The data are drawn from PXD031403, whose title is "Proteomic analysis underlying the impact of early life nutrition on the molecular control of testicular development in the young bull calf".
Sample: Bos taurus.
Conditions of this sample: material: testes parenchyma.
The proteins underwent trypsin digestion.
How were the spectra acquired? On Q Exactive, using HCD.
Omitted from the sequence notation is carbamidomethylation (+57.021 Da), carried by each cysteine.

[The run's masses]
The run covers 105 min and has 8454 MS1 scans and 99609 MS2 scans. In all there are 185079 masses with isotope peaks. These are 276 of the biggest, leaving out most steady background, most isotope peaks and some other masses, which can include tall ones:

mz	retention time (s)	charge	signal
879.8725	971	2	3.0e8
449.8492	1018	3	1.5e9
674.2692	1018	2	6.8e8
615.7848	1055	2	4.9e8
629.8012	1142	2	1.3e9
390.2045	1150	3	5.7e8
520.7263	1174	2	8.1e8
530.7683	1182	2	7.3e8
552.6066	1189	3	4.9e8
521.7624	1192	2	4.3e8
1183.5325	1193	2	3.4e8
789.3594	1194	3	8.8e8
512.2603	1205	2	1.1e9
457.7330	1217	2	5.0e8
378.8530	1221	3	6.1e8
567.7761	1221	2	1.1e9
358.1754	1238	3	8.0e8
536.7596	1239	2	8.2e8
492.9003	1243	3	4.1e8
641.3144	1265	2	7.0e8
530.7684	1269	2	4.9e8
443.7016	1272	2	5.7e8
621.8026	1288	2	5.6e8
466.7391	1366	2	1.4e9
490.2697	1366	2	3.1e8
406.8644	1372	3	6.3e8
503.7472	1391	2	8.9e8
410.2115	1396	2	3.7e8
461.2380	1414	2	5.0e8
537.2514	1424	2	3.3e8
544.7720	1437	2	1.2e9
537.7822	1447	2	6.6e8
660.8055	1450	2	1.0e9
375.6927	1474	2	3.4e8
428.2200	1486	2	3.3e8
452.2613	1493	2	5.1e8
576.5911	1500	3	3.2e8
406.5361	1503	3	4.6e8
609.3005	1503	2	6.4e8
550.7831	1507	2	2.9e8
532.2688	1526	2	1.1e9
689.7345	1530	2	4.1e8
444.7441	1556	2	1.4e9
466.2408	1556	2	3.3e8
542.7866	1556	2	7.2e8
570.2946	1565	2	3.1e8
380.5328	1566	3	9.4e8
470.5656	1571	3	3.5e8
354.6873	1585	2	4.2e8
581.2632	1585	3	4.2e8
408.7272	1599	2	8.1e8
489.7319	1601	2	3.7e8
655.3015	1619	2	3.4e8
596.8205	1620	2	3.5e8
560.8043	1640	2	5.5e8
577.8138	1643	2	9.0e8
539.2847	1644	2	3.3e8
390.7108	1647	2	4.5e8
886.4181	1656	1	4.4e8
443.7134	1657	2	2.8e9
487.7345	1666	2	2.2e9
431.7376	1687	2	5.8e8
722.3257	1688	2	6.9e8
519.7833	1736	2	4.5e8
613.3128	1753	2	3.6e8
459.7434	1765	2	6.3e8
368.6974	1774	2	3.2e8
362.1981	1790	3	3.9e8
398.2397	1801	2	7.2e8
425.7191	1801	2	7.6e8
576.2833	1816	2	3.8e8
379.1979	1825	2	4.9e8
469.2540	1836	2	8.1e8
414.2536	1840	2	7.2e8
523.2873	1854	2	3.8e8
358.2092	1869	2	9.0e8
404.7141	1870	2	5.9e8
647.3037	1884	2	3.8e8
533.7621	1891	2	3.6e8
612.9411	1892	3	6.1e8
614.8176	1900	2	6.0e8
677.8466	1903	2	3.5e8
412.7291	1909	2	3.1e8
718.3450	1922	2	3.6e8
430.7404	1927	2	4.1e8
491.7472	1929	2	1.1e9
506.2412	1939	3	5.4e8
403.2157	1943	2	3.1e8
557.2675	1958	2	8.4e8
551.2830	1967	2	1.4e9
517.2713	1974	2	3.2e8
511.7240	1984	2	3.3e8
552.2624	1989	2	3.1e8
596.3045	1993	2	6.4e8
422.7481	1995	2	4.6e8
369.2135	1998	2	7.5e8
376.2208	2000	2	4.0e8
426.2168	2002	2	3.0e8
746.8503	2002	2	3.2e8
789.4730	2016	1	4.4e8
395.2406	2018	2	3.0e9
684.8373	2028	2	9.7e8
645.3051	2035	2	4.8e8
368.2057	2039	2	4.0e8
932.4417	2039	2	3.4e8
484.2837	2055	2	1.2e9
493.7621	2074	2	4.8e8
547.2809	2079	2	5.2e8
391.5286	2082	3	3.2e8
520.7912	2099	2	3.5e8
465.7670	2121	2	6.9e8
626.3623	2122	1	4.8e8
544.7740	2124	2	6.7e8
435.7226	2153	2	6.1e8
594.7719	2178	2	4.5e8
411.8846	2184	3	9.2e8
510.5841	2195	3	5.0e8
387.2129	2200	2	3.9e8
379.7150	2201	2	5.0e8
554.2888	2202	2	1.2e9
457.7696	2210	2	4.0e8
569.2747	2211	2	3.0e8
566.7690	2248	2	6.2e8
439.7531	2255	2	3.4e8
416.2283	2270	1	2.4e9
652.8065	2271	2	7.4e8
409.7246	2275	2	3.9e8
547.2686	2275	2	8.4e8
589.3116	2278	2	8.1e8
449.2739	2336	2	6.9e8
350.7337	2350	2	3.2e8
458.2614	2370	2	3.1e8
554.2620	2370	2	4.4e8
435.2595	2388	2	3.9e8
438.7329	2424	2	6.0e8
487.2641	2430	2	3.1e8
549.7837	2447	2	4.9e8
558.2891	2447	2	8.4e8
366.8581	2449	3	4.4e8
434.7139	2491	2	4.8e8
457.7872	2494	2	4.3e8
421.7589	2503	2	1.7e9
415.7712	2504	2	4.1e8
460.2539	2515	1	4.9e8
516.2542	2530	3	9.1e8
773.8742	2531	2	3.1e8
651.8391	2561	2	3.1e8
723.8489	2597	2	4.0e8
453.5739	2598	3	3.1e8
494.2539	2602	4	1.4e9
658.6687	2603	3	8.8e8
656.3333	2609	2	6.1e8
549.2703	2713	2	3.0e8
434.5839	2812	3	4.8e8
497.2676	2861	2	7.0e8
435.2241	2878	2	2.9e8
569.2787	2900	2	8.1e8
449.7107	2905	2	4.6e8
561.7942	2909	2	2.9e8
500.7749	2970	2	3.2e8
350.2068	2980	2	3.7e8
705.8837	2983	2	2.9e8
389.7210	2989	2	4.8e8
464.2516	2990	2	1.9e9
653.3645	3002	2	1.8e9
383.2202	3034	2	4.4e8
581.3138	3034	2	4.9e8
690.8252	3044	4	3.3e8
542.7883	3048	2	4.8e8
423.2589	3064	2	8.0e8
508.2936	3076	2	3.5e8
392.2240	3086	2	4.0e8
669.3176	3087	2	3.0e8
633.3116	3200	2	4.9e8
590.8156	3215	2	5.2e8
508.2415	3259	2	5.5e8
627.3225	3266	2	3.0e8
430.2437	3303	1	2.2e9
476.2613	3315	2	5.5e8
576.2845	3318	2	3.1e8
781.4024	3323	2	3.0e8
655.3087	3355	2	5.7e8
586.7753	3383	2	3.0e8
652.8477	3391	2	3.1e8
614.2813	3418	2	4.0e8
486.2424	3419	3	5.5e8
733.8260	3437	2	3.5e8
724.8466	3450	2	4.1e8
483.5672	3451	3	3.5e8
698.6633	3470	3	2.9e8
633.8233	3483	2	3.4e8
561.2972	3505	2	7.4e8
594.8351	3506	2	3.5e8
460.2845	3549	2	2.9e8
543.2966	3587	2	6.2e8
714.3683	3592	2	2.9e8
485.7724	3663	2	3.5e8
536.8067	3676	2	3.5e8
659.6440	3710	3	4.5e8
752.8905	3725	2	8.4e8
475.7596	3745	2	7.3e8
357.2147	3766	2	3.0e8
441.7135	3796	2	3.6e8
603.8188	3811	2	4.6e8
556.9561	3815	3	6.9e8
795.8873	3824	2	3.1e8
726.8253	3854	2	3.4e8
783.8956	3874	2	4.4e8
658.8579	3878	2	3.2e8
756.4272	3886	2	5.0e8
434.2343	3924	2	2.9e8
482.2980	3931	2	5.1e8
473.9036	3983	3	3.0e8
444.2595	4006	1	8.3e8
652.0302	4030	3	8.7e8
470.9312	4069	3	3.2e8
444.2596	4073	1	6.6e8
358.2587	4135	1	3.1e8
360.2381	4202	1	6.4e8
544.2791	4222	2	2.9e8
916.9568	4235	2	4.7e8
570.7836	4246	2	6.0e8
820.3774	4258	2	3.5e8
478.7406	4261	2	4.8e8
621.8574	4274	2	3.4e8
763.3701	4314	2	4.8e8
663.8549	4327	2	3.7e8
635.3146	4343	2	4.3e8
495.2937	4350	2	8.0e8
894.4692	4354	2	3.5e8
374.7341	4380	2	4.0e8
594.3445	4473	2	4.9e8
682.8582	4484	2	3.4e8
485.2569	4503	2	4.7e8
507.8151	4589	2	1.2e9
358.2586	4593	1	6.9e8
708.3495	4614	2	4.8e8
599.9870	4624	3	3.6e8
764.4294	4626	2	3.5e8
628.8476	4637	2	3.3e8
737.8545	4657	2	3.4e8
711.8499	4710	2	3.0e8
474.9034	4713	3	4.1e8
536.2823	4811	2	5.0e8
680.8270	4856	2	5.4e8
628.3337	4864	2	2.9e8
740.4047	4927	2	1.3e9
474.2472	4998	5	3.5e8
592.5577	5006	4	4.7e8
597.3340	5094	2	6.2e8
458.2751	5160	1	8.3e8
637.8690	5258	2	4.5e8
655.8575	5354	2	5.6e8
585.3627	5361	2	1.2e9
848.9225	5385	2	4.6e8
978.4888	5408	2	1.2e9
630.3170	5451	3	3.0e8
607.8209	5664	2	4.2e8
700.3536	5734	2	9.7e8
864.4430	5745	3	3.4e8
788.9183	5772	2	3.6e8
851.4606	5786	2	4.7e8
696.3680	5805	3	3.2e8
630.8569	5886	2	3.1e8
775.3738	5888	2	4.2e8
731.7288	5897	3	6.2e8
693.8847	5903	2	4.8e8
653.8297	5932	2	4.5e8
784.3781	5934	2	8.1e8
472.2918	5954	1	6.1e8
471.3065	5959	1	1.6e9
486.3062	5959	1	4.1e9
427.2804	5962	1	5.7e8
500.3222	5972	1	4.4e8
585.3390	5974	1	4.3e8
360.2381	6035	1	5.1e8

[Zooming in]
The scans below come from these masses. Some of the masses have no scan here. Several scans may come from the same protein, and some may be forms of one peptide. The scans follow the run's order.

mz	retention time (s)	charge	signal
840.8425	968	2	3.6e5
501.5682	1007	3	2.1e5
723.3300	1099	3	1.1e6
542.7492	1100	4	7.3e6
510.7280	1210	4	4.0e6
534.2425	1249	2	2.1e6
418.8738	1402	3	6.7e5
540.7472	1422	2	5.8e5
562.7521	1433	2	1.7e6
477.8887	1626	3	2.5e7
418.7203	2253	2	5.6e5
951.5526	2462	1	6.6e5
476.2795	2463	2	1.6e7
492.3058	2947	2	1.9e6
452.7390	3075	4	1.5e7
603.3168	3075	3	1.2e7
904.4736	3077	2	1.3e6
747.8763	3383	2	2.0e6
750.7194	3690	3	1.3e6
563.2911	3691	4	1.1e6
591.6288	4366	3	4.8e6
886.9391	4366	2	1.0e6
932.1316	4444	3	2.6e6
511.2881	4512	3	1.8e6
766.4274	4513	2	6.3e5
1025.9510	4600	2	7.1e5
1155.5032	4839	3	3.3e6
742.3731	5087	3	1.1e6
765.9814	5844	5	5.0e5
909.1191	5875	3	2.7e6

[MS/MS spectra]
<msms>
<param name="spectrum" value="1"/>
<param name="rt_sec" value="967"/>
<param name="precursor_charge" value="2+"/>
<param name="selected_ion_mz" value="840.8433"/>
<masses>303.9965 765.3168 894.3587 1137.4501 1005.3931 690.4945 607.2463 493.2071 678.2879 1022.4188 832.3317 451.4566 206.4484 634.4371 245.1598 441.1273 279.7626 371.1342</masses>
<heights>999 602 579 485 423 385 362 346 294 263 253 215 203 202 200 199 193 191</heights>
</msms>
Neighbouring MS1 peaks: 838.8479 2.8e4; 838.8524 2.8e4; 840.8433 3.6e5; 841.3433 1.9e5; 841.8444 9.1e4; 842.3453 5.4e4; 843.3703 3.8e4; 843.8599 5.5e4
Top hit: ISDNNDQESANCDAK
Assignment confidence: secure, 99%
Explained peaks: 493.2071: y_4 | 607.2463: y_5 | 678.2879: y_6 | 765.3168: y_7 | 894.3587: y_8 | 1022.4188: y_9 | 1137.4501: y_10 | 1005.3931: y_9-NH3 | 832.3317: prec-NH3 2+

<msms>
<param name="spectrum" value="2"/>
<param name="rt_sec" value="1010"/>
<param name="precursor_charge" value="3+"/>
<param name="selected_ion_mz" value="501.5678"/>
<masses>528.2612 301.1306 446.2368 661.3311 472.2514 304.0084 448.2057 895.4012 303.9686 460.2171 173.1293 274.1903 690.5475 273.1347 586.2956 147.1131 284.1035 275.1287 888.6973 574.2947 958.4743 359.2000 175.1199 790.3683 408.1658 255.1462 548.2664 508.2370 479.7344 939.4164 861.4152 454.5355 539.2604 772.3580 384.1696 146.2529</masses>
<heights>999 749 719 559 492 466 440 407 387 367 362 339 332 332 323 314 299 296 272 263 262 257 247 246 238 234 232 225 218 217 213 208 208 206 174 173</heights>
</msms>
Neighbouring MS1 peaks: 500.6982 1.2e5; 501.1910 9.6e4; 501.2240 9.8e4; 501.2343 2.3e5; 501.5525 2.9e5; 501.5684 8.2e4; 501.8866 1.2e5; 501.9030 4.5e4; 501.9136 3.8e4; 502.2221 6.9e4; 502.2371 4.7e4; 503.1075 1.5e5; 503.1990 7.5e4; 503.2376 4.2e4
Top hit: GSQSSPPAESQSSPR as its M+1 isotope
Assignment confidence: secure, 99%
Explained peaks: 175.1199: y_1 | 359.2000: y_3 | 446.2368: y_4 | 574.2947: y_5 | 661.3311: y_6 | 790.3683: y_7 | 861.4152: y_8 | 958.4743: y_9 | 479.7344: y_9 2+ | 528.2612: y_10 2+ | 255.1462: y_2-NH3 | 772.3580: y_7-H2O

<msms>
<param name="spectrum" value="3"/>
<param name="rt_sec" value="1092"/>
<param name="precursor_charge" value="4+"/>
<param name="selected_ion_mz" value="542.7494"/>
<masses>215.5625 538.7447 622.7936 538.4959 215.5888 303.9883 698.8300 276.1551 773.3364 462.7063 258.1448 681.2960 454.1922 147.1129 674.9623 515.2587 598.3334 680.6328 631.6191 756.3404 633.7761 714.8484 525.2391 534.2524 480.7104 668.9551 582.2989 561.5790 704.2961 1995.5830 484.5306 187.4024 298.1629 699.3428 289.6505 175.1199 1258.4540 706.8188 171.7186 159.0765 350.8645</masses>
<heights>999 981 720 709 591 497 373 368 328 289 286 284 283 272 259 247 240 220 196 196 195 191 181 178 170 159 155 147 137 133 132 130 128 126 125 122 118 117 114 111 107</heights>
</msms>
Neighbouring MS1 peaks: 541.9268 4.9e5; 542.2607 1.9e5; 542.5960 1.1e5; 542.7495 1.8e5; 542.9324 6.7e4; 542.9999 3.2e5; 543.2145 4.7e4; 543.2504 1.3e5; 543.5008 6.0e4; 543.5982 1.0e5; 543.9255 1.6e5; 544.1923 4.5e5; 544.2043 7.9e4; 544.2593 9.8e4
Top hit: KEEVHGEDPVNRDEEEEK
Assignment confidence: probable, 90%
Explained peaks: 147.1129: y_1 | 276.1551: y_2 | 622.7936: y_10 2+ | 773.3364: y_13 2+ | 561.5790: y_14 3+ | 680.6328: y_17 3+ | 258.1448: b_2 | 462.7063: b_8 2+ | 631.6191: b_16 3+ | 454.1922: b_8-NH3 2+ | 538.4959: prec-NH3 4+ | 582.2989: internal PVNRD | 538.7447: prec-NH3 4+ isotope

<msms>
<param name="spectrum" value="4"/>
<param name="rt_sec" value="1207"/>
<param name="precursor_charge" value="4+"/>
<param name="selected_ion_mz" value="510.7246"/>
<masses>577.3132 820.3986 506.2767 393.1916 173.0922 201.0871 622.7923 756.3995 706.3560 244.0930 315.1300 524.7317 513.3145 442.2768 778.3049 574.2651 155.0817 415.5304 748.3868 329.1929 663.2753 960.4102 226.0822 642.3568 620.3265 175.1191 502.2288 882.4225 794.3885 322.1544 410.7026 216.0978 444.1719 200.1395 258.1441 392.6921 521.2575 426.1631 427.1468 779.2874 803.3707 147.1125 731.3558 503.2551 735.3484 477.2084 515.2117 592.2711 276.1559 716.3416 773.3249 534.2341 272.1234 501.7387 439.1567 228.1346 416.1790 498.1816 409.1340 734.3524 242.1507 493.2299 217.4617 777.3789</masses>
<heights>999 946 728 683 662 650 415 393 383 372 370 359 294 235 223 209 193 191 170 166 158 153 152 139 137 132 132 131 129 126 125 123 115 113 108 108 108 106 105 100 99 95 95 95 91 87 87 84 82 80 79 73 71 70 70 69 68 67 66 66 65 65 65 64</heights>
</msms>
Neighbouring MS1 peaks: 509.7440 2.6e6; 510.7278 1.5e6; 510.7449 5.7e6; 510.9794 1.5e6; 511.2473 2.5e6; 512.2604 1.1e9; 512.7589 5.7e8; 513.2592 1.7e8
Compared with scan 3, the neutral mass is about 128.10 Da lighter. Shared peaks include scan 3's y_1, y_2, y_10 2+ and y_13 2+.
Top hit: EEVHGEDPVNRDEEEEK
Assignment confidence: secure, 99%
Explained peaks: 147.1125: y_1 | 276.1559: y_2 | 534.2341: y_4 | 663.2753: y_5 | 778.3049: y_6 | 524.7317: y_8 2+ | 574.2651: y_9 2+ | 622.7923: y_10 2+ | 415.5304: y_10 3+ | 773.3249: y_13 2+ | 258.1441: y_2-H2O | 477.2084: b_4-H2O
Probable co-eluting peptide: AENEALAM[Oxidation]R, charge 2, m/z 510.74; its peaks: 175.1191: y_1 | 201.0871: b_2 | 315.1300: b_3 | 322.1544: y_2 | 393.1916: y_3 | 444.1719: b_4 | 506.2767: y_4 | 515.2117: b_5 | 577.3132: y_5 | 706.3560: y_6 | 820.3986: y_7

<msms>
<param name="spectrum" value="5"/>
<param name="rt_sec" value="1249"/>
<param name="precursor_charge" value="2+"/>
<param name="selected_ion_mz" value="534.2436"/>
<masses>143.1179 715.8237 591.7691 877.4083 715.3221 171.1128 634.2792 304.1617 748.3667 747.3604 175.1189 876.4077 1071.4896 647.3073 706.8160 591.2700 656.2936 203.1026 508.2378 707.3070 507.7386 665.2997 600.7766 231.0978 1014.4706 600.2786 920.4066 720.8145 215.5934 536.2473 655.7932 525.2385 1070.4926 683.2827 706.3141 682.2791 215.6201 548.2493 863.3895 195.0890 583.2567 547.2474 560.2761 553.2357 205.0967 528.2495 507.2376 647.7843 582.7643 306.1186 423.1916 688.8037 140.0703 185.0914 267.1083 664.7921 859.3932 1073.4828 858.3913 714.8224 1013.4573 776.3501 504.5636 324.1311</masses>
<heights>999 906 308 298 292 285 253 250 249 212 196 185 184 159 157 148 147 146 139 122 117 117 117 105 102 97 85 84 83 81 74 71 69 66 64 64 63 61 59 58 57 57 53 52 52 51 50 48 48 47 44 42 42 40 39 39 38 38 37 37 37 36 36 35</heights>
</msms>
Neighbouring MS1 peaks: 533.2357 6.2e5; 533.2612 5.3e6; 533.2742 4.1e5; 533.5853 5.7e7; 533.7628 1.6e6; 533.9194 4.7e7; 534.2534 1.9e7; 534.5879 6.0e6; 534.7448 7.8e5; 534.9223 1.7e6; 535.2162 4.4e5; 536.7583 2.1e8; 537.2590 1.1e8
Top hit: FGSESGDNVR
Assignment confidence: probable, 90%
Explained peaks: 175.1189: y_1 | 560.2761: y_5 | 647.3073: y_6 | 776.3501: y_7 | 863.3895: y_8 | 920.4066: y_9 | 205.0967: b_2 | 423.1916: y_8-H2O 2+ | 525.2385: prec-H2O 2+

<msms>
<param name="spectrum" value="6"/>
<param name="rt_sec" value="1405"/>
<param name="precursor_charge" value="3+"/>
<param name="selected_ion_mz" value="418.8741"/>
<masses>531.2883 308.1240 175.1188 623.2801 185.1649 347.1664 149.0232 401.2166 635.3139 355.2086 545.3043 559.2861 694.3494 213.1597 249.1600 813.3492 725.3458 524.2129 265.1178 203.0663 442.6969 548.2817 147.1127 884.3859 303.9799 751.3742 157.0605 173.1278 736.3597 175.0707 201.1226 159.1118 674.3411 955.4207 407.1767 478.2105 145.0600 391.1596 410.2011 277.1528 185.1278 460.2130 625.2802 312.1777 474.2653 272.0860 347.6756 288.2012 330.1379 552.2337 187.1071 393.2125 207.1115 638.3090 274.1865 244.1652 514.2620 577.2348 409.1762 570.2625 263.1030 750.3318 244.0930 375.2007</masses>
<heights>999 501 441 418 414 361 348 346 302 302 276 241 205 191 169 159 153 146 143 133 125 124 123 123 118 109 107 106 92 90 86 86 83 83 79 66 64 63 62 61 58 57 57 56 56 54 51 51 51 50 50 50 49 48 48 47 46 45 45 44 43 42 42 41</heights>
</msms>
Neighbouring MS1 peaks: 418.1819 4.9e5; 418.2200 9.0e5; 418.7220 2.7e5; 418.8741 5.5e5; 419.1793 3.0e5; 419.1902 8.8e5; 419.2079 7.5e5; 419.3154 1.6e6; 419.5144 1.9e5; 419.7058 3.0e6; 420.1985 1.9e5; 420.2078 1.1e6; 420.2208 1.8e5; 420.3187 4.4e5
Top hit: VSLAAGGEEEHR
Assignment confidence: probable, 90%
Explained peaks: 175.1188: y_1 | 312.1777: y_2 | 570.2625: y_4 | 813.3492: y_7 | 407.1767: y_7 2+ | 884.3859: y_8 | 442.6969: y_8 2+ | 955.4207: y_9 | 478.2105: y_9 2+ | 187.1071: b_2 | 159.1118: a_2

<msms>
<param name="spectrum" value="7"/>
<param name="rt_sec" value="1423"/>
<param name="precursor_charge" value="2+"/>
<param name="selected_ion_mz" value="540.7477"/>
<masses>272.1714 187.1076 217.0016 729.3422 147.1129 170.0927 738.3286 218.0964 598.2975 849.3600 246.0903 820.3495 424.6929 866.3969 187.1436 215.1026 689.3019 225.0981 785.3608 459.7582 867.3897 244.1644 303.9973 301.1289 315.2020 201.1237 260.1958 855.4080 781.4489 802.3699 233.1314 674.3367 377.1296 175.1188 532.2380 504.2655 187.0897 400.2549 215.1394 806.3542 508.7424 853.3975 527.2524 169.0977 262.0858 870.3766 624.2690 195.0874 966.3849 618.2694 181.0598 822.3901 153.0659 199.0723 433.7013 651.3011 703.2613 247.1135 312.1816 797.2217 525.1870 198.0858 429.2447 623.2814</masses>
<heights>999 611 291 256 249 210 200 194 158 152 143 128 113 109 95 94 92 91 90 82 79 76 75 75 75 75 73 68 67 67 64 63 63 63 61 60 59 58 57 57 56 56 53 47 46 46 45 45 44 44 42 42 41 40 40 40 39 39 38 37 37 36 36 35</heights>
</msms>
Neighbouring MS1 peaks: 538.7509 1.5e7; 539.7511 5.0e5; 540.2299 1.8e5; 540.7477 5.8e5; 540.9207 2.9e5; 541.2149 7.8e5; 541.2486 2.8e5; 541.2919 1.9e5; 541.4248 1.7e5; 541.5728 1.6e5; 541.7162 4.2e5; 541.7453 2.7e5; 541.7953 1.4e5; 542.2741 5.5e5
Top hit: DVQSM[Oxidation]DELK
Assignment confidence: secure, 99%
Explained peaks: 147.1129: y_1 | 260.1958: y_2 | 504.2655: y_4 | 651.3011: y_5 | 738.3286: y_6 | 866.3969: y_7 | 433.7013: y_7 2+ | 215.1026: b_2 | 674.3367: y_6-CH4SO | 849.3600: y_7-NH3 | 424.6929: y_7-H2O 2+ | 187.1076: a_2 | 532.2380: prec-NH3 2+

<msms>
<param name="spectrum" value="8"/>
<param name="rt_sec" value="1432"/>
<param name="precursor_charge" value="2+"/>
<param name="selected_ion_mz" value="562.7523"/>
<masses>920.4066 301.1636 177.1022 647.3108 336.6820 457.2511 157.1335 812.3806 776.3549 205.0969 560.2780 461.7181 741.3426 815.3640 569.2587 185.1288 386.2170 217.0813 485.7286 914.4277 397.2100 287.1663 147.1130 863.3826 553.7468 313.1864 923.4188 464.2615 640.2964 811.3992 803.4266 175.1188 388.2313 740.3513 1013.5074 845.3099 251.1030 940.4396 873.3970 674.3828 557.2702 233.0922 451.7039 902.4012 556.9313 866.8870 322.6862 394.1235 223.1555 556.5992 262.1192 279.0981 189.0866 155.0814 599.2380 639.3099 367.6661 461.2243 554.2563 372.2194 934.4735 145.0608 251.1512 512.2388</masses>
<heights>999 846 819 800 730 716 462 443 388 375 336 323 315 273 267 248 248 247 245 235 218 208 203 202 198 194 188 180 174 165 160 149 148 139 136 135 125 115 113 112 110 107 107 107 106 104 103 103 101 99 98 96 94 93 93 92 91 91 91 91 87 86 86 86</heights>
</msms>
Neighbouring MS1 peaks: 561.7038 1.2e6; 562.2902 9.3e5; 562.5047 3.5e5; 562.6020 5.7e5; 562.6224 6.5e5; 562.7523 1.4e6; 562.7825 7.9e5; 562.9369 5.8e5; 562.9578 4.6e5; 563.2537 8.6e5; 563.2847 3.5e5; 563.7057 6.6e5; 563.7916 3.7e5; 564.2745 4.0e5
Compared with scan 5, this peptide measures about 57.02 Da heavier. The peaks in common include that scan's y_1, y_5, y_6, y_7, y_8 and y_9. Shifted by that mass: scan 5's b_2 to 262.1192 (b_3 here).
Top hit: GFGSESGDNVR
Assignment confidence: secure, 99%
Explained peaks: 175.1188: y_1 | 388.2313: y_3 | 560.2780: y_5 | 647.3108: y_6 | 776.3549: y_7 | 863.3826: y_8 | 920.4066: y_9 | 205.0969: b_2 | 262.1192: b_3 | 902.4012: y_9-H2O | 451.7039: y_9-H2O 2+ | 177.1022: a_2 | 553.7468: prec-H2O 2+
Probable co-eluting peptide: HIVNHAVVNEDPNAR, charge 3, m/z 562.29; its peaks: 251.1512: b_2 | 457.2511: y_4 | 464.2615: b_4 | 815.3640: y_7 | 914.4277: y_8 | 1013.5074: y_9

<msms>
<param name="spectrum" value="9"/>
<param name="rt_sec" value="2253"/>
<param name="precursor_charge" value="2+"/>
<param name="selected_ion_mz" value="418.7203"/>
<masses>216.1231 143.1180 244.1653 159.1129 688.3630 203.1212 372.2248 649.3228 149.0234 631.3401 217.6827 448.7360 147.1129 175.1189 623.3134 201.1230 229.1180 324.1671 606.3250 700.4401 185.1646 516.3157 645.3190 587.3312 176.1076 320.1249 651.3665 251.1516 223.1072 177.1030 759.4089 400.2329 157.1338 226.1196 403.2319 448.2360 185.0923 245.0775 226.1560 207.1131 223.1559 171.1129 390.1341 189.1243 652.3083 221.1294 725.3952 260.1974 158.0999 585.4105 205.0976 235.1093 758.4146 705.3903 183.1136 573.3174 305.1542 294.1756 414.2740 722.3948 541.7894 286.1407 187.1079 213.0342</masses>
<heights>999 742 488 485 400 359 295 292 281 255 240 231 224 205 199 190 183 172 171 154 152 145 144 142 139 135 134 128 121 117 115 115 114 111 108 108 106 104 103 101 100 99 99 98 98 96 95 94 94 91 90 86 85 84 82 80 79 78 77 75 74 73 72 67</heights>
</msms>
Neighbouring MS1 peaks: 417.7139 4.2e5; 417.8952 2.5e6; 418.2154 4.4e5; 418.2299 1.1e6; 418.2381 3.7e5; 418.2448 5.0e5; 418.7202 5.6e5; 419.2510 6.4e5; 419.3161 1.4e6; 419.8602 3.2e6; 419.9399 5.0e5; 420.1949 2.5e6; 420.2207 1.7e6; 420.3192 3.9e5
Top hit: FGDIVER as its M+1 isotope
Assignment confidence: favoured, 80%
Not ruled out: none of these - outside chance, 20%
Explained peaks: 175.1189: y_1 | 403.2319: y_3 | 516.3157: y_4 | 631.3401: y_5 | 688.3630: y_6 | 205.0976: b_2 | 320.1249: b_3 | 177.1030: a_2

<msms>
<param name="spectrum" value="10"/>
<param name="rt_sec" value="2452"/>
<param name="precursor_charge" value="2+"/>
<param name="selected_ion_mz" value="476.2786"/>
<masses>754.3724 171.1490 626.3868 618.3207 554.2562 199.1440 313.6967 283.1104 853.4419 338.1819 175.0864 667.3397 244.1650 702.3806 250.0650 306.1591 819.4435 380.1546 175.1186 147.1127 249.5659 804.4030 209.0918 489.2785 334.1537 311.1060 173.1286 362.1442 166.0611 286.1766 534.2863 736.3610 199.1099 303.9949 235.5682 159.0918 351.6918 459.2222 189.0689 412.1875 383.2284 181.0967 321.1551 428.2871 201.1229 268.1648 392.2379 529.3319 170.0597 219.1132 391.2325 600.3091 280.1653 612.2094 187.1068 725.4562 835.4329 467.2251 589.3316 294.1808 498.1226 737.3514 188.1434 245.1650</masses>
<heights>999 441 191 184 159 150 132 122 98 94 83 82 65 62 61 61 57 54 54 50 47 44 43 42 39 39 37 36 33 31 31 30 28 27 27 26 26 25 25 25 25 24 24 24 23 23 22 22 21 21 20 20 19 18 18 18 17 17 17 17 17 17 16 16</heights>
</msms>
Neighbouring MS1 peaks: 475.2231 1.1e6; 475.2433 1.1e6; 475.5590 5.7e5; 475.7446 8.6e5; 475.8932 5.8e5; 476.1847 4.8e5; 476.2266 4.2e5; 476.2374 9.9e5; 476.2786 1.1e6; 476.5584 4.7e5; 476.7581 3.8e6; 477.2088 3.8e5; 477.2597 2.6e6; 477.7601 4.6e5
Top hit: EPVPTLAPK
Assignment confidence: probable, 90%
Explained peaks: 147.1127: y_1 | 244.1650: y_2 | 428.2871: y_4 | 529.3319: y_5 | 626.3868: y_6 | 313.6967: y_6 2+ | 725.4562: y_7 | 209.0918: b_2-H2O | 199.1099: a_2
Probable co-eluting peptide: VVSLSEYR, charge 2, m/z 476.76; its peaks: 175.1186: y_1 | 199.1440: b_2 | 286.1766: b_3 | 338.1819: y_2 | 467.2251: y_3 | 554.2562: y_4 | 667.3397: y_5 | 754.3724: y_6 | 853.4419: y_7

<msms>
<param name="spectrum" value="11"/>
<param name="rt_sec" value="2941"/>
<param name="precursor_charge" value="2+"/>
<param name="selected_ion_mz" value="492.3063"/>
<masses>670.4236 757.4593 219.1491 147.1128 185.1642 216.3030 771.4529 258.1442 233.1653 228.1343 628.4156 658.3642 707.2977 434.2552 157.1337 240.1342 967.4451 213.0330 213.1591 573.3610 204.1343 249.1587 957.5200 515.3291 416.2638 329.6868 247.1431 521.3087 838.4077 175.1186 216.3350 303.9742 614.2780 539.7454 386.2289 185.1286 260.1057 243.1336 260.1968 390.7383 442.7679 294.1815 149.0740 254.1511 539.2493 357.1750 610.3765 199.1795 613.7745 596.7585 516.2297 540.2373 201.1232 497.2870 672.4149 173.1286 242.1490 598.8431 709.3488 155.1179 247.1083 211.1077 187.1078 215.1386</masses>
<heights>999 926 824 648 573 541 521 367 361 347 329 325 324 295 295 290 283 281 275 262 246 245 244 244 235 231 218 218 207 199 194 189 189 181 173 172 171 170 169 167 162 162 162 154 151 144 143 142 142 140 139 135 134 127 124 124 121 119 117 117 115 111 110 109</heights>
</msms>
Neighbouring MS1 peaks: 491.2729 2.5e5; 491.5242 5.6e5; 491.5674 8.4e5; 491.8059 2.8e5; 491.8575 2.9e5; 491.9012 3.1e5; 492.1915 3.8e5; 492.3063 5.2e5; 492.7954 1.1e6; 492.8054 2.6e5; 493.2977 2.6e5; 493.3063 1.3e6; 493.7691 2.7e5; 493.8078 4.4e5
Top hit: VLLHFVQK
Assignment confidence: secure, 99%
Explained peaks: 147.1128: y_1 | 521.3087: y_4 | 658.3642: y_5 | 329.6868: y_5 2+ | 771.4529: y_6 | 386.2289: y_6 2+ | 442.7679: y_7 2+ | 213.1591: b_2 | 610.3765: b_5 | 258.1442: y_2-NH3 | 434.2552: y_7-NH3 2+ | 185.1642: a_2 | 497.2870: internal LHFV

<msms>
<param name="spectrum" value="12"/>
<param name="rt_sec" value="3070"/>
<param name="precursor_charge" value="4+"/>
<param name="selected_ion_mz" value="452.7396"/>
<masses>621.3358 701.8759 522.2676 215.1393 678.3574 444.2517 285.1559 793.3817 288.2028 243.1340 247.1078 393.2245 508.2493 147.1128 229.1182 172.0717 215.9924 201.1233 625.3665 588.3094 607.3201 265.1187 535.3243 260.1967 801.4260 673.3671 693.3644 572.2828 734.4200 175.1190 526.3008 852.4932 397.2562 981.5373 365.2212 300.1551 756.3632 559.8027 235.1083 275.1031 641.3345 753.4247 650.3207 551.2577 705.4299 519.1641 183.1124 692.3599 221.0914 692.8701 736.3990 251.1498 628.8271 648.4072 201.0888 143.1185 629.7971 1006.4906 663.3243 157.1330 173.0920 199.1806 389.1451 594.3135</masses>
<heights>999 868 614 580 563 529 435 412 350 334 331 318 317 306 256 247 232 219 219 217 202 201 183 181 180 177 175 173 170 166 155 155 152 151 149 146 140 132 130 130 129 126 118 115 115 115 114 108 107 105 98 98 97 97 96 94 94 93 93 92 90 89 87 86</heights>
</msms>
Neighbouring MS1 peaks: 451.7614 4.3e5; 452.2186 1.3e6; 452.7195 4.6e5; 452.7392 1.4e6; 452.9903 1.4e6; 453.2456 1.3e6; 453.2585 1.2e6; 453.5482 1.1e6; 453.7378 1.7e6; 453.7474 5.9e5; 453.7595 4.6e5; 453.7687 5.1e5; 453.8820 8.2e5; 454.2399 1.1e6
Top hit: IEYGGLGHEVQVEHIK
Assignment confidence: secure, 99%
Explained peaks: 147.1128: y_1 | 260.1967: y_2 | 397.2562: y_3 | 526.3008: y_4 | 625.3665: y_5 | 753.4247: y_6 | 852.4932: y_7 | 981.5373: y_8 | 559.8027: y_9 2+ | 588.3094: y_10 2+ | 673.3671: y_12 2+ | 701.8759: y_13 2+ | 243.1340: b_2 | 736.3990: y_6-NH3 | 692.8701: y_13-H2O 2+ | 693.3644: y_13-NH3 2+ | 215.1393: a_2 | 285.1559: internal GGLG

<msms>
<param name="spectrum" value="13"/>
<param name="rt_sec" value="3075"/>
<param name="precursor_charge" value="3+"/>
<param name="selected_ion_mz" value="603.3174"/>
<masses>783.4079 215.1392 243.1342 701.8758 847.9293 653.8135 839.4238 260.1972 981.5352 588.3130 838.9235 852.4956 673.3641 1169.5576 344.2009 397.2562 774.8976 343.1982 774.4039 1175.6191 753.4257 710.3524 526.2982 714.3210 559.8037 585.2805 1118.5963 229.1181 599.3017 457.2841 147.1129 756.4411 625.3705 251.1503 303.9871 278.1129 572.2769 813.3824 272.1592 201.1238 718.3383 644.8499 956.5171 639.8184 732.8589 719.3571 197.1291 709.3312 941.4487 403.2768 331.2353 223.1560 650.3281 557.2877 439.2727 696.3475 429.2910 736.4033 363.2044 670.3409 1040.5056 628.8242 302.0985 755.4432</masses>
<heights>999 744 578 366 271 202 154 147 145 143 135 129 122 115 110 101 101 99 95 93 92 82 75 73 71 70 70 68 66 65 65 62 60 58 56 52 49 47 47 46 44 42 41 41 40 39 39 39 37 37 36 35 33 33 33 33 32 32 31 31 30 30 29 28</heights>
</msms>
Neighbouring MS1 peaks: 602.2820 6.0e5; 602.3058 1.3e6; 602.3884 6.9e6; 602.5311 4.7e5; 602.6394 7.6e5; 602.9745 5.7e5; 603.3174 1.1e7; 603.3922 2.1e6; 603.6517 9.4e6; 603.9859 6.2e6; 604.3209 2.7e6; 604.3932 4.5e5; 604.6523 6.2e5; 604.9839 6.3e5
The same neutral mass as scan 12, at another charge and at about the same time. Recurring here: scan 12's y_5, y_6, y_7, y_8, y_9 2+, y_10 2+, y_12 2+ and y_13 2+.
Top hit: IEYGGLGHEVQVEHIK
Assignment confidence: secure, 99%
Explained peaks: 147.1129: y_1 | 260.1972: y_2 | 397.2562: y_3 | 526.2982: y_4 | 625.3705: y_5 | 753.4257: y_6 | 852.4956: y_7 | 981.5352: y_8 | 1118.5963: y_9 | 559.8037: y_9 2+ | 1175.6191: y_10 | 588.3130: y_10 2+ | 644.8499: y_11 2+ | 673.3641: y_12 2+ | 701.8758: y_13 2+ | 783.4079: y_14 2+ | 847.9293: y_15 2+ | 243.1342: b_2 | 736.4033: y_6-NH3 | 774.4039: y_14-H2O 2+ | 774.8976: y_14-NH3 2+ | 838.9235: y_15-H2O 2+ | 839.4238: y_15-NH3 2+ | 215.1392: a_2 | 201.1238: internal EV-CO | 223.1560: internal HI-CO | 229.1181: internal EV | 251.1503: internal HI | 278.1129: internal YGG

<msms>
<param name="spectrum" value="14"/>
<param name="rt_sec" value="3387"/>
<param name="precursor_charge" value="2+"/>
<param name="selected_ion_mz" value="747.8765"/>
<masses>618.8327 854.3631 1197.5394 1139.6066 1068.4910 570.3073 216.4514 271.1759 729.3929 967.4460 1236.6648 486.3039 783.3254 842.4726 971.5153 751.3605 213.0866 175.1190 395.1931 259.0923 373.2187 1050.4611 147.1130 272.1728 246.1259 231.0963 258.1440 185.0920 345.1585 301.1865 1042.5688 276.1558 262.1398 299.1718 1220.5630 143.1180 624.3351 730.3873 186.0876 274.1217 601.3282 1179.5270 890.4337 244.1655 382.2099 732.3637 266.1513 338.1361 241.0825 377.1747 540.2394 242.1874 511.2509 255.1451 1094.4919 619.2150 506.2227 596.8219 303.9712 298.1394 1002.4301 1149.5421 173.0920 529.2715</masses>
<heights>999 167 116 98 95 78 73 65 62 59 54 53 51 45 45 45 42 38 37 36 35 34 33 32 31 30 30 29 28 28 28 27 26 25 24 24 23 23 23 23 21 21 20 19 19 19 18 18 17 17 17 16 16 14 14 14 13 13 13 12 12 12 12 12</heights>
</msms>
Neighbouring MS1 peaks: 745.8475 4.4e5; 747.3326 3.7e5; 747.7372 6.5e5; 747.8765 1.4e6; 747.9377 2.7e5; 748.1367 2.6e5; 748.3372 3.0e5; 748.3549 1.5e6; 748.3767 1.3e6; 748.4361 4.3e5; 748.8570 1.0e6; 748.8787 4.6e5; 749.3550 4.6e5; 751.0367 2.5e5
Top hit: EEPPAEIQDITPR
Assignment confidence: secure, 99%
Explained peaks: 175.1190: y_1 | 272.1728: y_2 | 373.2187: y_3 | 486.3039: y_4 | 601.3282: y_5 | 729.3929: y_6 | 842.4726: y_7 | 971.5153: y_8 | 1139.6066: y_10 | 570.3073: y_10 2+ | 1236.6648: y_11 | 618.8327: y_11 2+ | 259.0923: b_2 | 255.1451: y_2-NH3 | 241.0825: b_2-H2O | 338.1361: b_3-H2O | 506.2227: b_5-H2O | 231.0963: a_2 | 266.1513: internal PPA | 298.1394: internal PAE | 395.1931: internal EPPA

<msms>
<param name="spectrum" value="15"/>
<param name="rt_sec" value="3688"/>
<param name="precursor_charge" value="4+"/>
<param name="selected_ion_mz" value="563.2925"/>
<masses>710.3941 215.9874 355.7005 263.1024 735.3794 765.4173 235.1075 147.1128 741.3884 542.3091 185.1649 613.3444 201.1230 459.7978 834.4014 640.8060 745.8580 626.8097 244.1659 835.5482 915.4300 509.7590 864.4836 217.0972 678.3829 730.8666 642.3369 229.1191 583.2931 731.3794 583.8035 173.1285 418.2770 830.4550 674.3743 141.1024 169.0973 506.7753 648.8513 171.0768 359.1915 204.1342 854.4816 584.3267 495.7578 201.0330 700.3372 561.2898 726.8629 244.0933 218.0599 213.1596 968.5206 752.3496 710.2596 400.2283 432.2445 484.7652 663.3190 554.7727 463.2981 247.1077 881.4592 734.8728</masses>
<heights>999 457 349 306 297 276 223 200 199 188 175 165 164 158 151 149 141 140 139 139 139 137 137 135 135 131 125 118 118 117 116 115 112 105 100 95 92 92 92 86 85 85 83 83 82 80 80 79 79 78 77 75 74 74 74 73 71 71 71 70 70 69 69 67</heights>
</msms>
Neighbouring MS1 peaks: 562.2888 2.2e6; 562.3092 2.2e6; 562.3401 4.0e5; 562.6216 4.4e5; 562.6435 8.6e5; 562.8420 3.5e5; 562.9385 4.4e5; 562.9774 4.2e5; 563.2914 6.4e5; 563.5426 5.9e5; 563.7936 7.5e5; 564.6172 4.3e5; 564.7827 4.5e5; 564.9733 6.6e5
Top hit: FDGAVTLTHSGGHFIPAAAPQR
Assignment confidence: probable, 90%
Explained peaks: 400.2283: y_3 | 542.3091: y_5 | 613.3444: y_6 | 710.3941: y_7 | 355.7005: y_7 2+ | 830.4550: y_16 2+ | 263.1024: b_2 | 640.8060: b_13 2+ | 235.1075: a_2 | 244.0933: internal DGA

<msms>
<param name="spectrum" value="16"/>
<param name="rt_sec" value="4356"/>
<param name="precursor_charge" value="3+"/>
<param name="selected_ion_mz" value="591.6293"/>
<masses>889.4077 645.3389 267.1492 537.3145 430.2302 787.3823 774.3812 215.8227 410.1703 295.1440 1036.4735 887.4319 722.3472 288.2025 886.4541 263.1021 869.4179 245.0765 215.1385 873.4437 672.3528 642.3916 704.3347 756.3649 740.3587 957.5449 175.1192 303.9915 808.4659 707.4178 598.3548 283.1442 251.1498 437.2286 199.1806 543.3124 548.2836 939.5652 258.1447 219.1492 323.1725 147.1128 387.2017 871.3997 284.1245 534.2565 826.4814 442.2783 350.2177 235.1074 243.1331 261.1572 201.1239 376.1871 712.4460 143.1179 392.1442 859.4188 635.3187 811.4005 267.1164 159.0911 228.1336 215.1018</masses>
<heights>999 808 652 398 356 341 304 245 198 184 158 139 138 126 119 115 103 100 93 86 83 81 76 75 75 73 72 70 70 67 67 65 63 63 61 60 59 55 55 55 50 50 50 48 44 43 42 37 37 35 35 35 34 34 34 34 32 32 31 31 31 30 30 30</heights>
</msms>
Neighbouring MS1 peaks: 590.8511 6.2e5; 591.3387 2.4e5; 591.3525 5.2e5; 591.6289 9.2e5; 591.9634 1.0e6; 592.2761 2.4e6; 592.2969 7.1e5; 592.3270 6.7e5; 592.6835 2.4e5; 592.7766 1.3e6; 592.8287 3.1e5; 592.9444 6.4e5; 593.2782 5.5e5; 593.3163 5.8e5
Top hit: IHVDTSSFVDELPGEK
Assignment confidence: secure, 99%
Explained peaks: 147.1128: y_1 | 430.2302: y_4 | 543.3124: y_5 | 672.3528: y_6 | 787.3823: y_7 | 886.4541: y_8 | 251.1498: b_2 | 350.2177: b_3 | 740.3587: b_7 | 887.4319: b_8 | 258.1447: y_2-H2O | 548.2836: b_5-H2O | 635.3187: b_6-H2O | 722.3472: b_7-H2O | 869.4179: b_8-H2O | 284.1245: internal PGE
Probable co-eluting peptide: FFDEPMELR, charge 2, m/z 592.28; its peaks: 175.1192: y_1 | 288.2025: y_2 | 295.1440: b_2 | 410.1703: b_3 | 645.3389: y_5 | 774.3812: y_6 | 889.4077: y_7 | 1036.4735: y_8

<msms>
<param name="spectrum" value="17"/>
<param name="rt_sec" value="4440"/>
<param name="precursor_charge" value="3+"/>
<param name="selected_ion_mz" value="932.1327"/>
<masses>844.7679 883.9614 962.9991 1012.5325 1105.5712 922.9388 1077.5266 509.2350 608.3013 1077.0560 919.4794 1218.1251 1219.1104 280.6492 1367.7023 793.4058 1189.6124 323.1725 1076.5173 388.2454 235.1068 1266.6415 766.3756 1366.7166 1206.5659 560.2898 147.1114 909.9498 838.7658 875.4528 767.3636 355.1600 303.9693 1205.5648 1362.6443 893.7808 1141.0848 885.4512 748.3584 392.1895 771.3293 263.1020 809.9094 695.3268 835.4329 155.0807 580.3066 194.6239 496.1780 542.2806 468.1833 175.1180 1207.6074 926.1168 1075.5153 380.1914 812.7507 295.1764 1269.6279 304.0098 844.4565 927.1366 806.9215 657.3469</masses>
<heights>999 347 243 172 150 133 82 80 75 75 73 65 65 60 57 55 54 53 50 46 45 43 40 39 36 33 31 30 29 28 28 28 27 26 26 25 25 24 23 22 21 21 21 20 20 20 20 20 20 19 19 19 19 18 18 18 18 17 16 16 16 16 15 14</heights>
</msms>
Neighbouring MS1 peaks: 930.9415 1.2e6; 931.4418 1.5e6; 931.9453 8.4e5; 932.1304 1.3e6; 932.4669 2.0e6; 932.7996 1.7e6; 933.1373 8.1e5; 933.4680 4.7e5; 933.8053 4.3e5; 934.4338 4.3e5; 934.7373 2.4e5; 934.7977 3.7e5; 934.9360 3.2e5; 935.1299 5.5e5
Top hit: DFPGPAGEVSAPGPGVVSTAVVQDGDGRR
Assignment confidence: secure, 99%
Explained peaks: 175.1180: y_1 | 388.2454: y_3 | 194.6239: y_3 2+ | 560.2898: y_5 | 280.6492: y_5 2+ | 806.9215: y_16 2+ | 835.4329: y_17 2+ | 883.9614: y_18 2+ | 919.4794: y_19 2+ | 962.9991: y_20 2+ | 1012.5325: y_21 2+ | 1077.0560: y_22 2+ | 1105.5712: y_23 2+ | 1141.0848: y_24 2+ | 1189.6124: y_25 2+ | 1218.1251: y_26 2+ | 1266.6415: y_27 2+ | 844.7679: y_27 3+ | 263.1020: b_2 | 771.3293: b_8 | 542.2806: y_5-H2O | 875.4528: y_18-NH3 2+ | 235.1068: a_2 | 926.1168: prec-H2O 3+ | 155.0807: internal PG | 323.1725: internal PGPA | 355.1600: internal PAGE | 380.1914: internal PGPAG | 509.2350: internal PGPAGE

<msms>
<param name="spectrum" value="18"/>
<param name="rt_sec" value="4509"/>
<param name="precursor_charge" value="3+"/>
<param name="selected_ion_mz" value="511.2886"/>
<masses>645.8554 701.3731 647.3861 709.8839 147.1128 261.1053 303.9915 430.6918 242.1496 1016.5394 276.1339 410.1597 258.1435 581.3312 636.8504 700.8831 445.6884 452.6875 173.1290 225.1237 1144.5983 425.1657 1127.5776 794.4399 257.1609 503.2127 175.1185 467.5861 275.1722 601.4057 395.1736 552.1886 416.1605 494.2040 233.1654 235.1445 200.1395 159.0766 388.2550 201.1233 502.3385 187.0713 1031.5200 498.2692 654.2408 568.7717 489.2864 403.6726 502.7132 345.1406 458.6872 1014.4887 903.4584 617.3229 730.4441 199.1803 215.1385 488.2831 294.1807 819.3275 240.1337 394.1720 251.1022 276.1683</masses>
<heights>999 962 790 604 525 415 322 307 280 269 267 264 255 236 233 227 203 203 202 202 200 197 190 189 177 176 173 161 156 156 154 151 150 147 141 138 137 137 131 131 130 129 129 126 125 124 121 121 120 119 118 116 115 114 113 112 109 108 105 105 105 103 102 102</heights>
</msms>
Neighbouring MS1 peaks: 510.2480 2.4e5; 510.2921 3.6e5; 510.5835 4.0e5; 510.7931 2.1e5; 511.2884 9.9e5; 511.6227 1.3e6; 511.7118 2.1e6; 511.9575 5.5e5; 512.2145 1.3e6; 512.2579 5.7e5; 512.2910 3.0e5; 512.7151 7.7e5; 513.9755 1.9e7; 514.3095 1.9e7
Top hit: IQEELDRFLLQK
Assignment confidence: secure, 99%
Explained peaks: 147.1128: y_1 | 275.1722: y_2 | 388.2550: y_3 | 581.3312: y_9 2+ | 645.8554: y_10 2+ | 709.8839: y_11 2+ | 242.1496: b_2 | 1031.5200: b_8 | 1144.5983: b_9 | 257.1609: y_2-H2O | 258.1435: y_2-NH3 | 636.8504: y_10-H2O 2+ | 700.8831: y_11-H2O 2+ | 701.3731: y_11-NH3 2+ | 225.1237: b_2-NH3 | 1014.4887: b_8-NH3 | 1127.5776: b_9-NH3

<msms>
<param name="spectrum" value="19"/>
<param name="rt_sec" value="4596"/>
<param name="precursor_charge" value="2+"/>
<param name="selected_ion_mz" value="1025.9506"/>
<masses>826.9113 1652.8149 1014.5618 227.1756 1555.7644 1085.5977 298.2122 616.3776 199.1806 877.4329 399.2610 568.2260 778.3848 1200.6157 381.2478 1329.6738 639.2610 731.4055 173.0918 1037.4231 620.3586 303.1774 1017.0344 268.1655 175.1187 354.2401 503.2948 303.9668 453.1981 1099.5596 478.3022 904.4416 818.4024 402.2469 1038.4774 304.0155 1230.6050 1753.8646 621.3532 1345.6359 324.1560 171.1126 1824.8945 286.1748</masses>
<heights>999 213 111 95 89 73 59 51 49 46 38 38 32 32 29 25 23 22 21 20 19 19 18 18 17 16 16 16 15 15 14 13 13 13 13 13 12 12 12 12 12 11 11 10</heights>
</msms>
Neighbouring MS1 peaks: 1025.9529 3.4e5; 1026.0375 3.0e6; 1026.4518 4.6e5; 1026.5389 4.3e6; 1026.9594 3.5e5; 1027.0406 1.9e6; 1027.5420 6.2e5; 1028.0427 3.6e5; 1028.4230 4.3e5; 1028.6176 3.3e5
Top hit: VTMNDEDM[Oxidation]DTYVFAVGAR as its M+1 isotope
Assignment confidence: uncertain, 45%
Not ruled out: VTM[Oxidation]NDEDMDTYVFAVGAR as its M+1 isotope - outside chance, 15%; none of these - uncertain, 40%
The site of the modification is ambiguous.
Explained peaks, assuming the first: 175.1187: y_1 | 303.1774: y_3 | 402.2469: y_4 | 620.3586: y_6

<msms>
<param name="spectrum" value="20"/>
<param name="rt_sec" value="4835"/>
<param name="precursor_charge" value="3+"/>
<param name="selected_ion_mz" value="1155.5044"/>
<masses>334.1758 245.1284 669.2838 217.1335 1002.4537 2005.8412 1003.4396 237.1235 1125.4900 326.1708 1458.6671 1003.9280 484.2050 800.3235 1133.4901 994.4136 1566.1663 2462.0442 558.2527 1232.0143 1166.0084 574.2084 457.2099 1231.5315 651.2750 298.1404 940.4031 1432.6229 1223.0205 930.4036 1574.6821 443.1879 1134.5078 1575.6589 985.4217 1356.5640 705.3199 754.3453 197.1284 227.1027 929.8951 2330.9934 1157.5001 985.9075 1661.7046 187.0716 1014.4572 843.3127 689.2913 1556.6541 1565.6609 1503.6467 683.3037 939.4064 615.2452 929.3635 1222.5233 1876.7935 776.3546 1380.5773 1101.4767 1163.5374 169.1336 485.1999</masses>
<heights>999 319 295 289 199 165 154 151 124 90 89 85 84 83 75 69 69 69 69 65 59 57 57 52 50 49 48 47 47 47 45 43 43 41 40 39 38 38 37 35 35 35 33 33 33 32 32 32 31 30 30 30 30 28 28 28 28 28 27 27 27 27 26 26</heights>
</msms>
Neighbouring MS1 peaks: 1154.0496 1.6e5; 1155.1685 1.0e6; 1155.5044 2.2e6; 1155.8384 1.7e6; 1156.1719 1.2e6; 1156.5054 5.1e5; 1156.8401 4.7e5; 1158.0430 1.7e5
Top hit: TGGEGGDGSN[Deamidated]VREQFASNIEPVEMPEAGEGQPFA
Assignment confidence: outside chance, 30%
Not ruled out: TGGEGGDGSNVREQFASN[Deamidated]IEPVEMPEAGEGQPFA - outside chance, 25%; TGGEGGDGSNVREQFASNIEPVEMPEAGEGQPFA as its M+1 isotope - outside chance, 15%; TGGEGGDGSNVREQ[Deamidated]FASNIEPVEMPEAGEGQPFA - outside chance, 10%; none of these - outside chance, 20%
Explained peaks, assuming the first: 237.1235: y_2 | 334.1758: y_3 | 705.3199: y_7 | 776.3546: y_8 | 1002.4537: y_10 | 1133.4901: y_11 | 1458.6671: y_14 | 1503.6467: y_28 2+ | 574.2084: b_7 | 939.4064: b_19 2+ | 1003.9280: b_20 2+ | 1566.1663: b_31 2+ | 985.4217: y_10-NH3 | 930.4036: b_19-H2O 2+ | 1157.5001: b_23-H2O 2+ | 1223.0205: b_24-H2O 2+ | 298.1404: internal PEA | 326.1708: internal EPV | 457.2099: internal PVEM | 484.2050: internal PEAGE | 683.3037: internal PVEMPE

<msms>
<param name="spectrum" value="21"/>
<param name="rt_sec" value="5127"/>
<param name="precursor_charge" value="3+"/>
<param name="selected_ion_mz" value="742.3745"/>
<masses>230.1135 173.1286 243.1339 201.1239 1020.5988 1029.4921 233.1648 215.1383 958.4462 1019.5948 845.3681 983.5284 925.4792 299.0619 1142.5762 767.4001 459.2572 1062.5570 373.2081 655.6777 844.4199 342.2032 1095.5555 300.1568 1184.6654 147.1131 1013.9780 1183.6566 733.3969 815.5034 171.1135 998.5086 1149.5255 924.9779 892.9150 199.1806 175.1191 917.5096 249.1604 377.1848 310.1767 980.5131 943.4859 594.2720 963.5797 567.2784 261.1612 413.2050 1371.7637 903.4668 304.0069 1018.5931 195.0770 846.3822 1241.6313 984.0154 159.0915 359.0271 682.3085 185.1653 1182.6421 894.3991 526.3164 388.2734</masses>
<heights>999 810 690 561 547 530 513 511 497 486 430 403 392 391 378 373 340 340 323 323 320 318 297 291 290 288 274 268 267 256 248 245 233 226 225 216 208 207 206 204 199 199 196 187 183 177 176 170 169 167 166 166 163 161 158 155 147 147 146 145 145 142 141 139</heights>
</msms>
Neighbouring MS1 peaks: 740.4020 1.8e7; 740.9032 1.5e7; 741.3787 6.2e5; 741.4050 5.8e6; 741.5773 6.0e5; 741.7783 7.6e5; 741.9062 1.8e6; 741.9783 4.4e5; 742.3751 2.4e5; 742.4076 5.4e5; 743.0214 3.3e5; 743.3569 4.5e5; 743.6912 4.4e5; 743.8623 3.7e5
Top hit: TQFPSLDIEVDGGVGPDTIHK
Assignment confidence: probable, 90%
Explained peaks: 147.1131: y_1 | 767.4001: y_7 | 980.5131: y_10 | 1095.5555: y_11 | 924.9779: y_18 2+ | 998.5086: y_19 2+ | 230.1135: b_2 | 377.1848: b_3 | 925.4792: y_18 2+ isotope

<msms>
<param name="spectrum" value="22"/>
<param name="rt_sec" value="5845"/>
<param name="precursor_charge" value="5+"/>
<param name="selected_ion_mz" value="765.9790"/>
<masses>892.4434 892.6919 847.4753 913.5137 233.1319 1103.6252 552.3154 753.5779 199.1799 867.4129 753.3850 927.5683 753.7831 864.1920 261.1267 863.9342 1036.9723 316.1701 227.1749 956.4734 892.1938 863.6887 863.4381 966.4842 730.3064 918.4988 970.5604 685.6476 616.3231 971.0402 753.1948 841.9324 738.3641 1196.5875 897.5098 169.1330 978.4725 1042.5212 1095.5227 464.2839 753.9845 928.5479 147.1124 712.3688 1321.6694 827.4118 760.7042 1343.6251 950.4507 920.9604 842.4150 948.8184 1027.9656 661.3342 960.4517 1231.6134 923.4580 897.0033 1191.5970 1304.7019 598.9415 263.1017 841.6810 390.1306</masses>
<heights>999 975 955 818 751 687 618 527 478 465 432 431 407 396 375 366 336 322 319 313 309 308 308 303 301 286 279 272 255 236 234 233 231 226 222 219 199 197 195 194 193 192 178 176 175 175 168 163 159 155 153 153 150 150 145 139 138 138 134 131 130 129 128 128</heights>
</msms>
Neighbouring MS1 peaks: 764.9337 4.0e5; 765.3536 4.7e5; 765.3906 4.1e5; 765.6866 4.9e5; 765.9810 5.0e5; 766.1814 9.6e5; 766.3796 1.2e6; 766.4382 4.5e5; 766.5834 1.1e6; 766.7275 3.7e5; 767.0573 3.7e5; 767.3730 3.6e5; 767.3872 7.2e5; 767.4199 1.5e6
Top hit: M[Oxidation]LDSGADYLHLDVMDGHFVPNITFGHPVVESLRK
Assignment confidence: uncertain, 50%
Not ruled out: MLDSGADYLHLDVM[Oxidation]DGHFVPNITFGHPVVESLRK - outside chance, 10%; none of these - uncertain, 40%
The site of the modification is ambiguous.
Explained peaks, assuming the first: 147.1124: y_1 | 927.5683: y_8 | 464.2839: y_8 2+ | 847.4753: y_15 2+ | 897.0033: y_16 2+ | 970.5604: y_17 2+ | 948.8184: y_25 3+ | 261.1267: b_2 | 1103.6252: y_10-H2O | 552.3154: y_10-H2O 2+ | 1231.6134: y_22-NH3 2+ | 233.1319: a_2 | 897.5098: y_16 2+ isotope

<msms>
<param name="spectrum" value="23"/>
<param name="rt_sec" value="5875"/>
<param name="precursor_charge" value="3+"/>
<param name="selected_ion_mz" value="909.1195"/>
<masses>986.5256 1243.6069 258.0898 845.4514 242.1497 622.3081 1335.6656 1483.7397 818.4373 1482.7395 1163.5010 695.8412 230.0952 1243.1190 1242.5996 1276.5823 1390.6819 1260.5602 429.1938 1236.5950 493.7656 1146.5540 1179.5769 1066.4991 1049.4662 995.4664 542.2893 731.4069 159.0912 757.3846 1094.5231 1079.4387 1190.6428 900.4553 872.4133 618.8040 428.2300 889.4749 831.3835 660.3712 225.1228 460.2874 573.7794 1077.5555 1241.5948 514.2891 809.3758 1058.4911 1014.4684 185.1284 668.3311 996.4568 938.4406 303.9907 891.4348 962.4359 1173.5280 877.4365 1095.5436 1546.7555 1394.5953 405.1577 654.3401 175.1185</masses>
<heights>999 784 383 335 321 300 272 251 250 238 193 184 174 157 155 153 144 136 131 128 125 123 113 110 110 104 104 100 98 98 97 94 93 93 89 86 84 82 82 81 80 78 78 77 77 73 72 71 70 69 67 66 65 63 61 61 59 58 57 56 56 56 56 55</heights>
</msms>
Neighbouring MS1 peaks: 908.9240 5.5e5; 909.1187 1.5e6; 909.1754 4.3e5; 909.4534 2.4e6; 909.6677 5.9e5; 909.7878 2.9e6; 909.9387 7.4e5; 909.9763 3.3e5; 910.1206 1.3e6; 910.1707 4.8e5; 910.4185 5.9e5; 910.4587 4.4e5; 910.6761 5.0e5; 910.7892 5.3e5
Top hit: IQWVDDTHALGVFPCPASAAEALTR
Assignment confidence: secure, 99%
Explained peaks: 175.1185: y_1 | 460.2874: y_4 | 660.3712: y_6 | 731.4069: y_7 | 818.4373: y_8 | 889.4749: y_9 | 986.5256: y_10 | 493.7656: y_10 2+ | 1146.5540: y_11 | 573.7794: y_11 2+ | 1243.6069: y_12 | 622.3081: y_12 2+ | 1390.6819: y_13 | 695.8412: y_13 2+ | 1546.7555: y_15 | 1242.5996: y_23 2+ | 242.1497: b_2 | 428.2300: b_3 | 995.4664: b_8 | 1066.4991: b_9 | 1179.5769: b_10 | 1236.5950: b_11 | 618.8040: b_11 2+ | 1335.6656: b_12 | 668.3311: b_12 2+ | 1482.7395: b_13 | 225.1228: b_2-NH3 | 1049.4662: b_9-NH3 | 185.1284: internal AL | 230.0952: internal PC-CO | 258.0898: internal PC | 405.1577: internal FPC | 159.0912: W immonium | 1483.7397: b_13 isotope

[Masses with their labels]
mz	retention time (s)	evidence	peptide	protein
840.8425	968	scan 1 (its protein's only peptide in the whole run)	ISDNNDQESANCDAK	GTF3C3 (rests on one peptide)
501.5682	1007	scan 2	GSQSSPPAESQSSPR as its M+1 isotope	EPB41L2
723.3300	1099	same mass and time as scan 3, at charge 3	KEEVHGEDPVNRDEEEEK	GAGE domain-containing protein (A0A3Q1LUN0)
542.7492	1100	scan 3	KEEVHGEDPVNRDEEEEK	GAGE domain-containing protein (A0A3Q1LUN0)
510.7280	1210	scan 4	EEVHGEDPVNRDEEEEK	GAGE domain-containing protein (A0A3Q1LUN0)
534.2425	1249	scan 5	FGSESGDNVR	ATP5IF1
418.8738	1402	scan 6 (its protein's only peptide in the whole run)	VSLAAGGEEEHR	POLR1E (rests on one peptide)
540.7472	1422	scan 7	DVQSM[Oxidation]DELK	SUPT6H
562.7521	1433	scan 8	GFGSESGDNVR	ATP5IF1
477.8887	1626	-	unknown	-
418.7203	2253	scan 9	FGDIVER as its M+1 isotope (uncertain)	-
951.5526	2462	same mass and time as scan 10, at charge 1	EPVPTLAPK	PCNP
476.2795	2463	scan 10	EPVPTLAPK	PCNP
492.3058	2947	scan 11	VLLHFVQK	PRXL2B
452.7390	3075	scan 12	IEYGGLGHEVQVEHIK	CMBL
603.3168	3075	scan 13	IEYGGLGHEVQVEHIK	CMBL
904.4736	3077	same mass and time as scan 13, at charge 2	IEYGGLGHEVQVEHIK	CMBL
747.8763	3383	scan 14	EEPPAEIQDITPR	GAGE domain-containing protein (A0A3Q1LUN0)
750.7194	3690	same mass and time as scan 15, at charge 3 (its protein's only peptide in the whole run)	FDGAVTLTHSGGHFIPAAAPQR	OVCA2 (rests on one peptide)
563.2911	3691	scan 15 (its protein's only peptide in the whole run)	FDGAVTLTHSGGHFIPAAAPQR	OVCA2 (rests on one peptide)
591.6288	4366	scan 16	IHVDTSSFVDELPGEK	R3HCC1
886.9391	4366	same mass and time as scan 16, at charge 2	IHVDTSSFVDELPGEK	R3HCC1
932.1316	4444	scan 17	DFPGPAGEVSAPGPGVVSTAVVQDGDGRR	EPB41L2
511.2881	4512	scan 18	IQEELDRFLLQK	R3HCC1
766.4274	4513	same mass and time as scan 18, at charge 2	IQEELDRFLLQK	R3HCC1
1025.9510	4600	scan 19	VTMNDEDM[Oxidation]DTYVFAVGAR as its M+1 isotope (only a guess)	CCDC47, if the peptide is right
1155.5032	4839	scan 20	TGGEGGDGSN[Deamidated]VREQFASNIEPVEMPEAGEGQPFA (modification uncertain)	GAGE domain-containing protein (A0A3Q1LUN0)
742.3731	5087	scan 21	TQFPSLDIEVDGGVGPDTIHK	RPE
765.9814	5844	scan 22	M[Oxidation]LDSGADYLHLDVMDGHFVPNITFGHPVVESLRK (uncertain)	RPE, if the peptide is right
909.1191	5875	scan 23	IQWVDDTHALGVFPCPASAAEALTR	R3HCC1

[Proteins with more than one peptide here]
- Scans 2 and 17: 2 peptides of Protein 4.1 (EPB41L2, A0A3Q1LWK1). These scans cover residues 46-60 and 554-582 of its 1046 residues.
- Scans 3, 4, 14 and 20: 4 peptides of GAGE domain-containing protein (A0A3Q1LUN0). These scans cover residues 36-66 and 86-119 of its 119 residues.
- Scans 5 and 8: 2 peptides of ATPase inhibitor, mitochondrial (ATP5IF1, P01096). These scans cover residues 24-34 of its 109 residues.
- Scans 16, 18 and 23: 3 peptides of R3H domain and coiled-coil containing 1 (R3HCC1, F1MFT2). These scans cover residues 69-80, 347-362 and 396-420 of its 490 residues.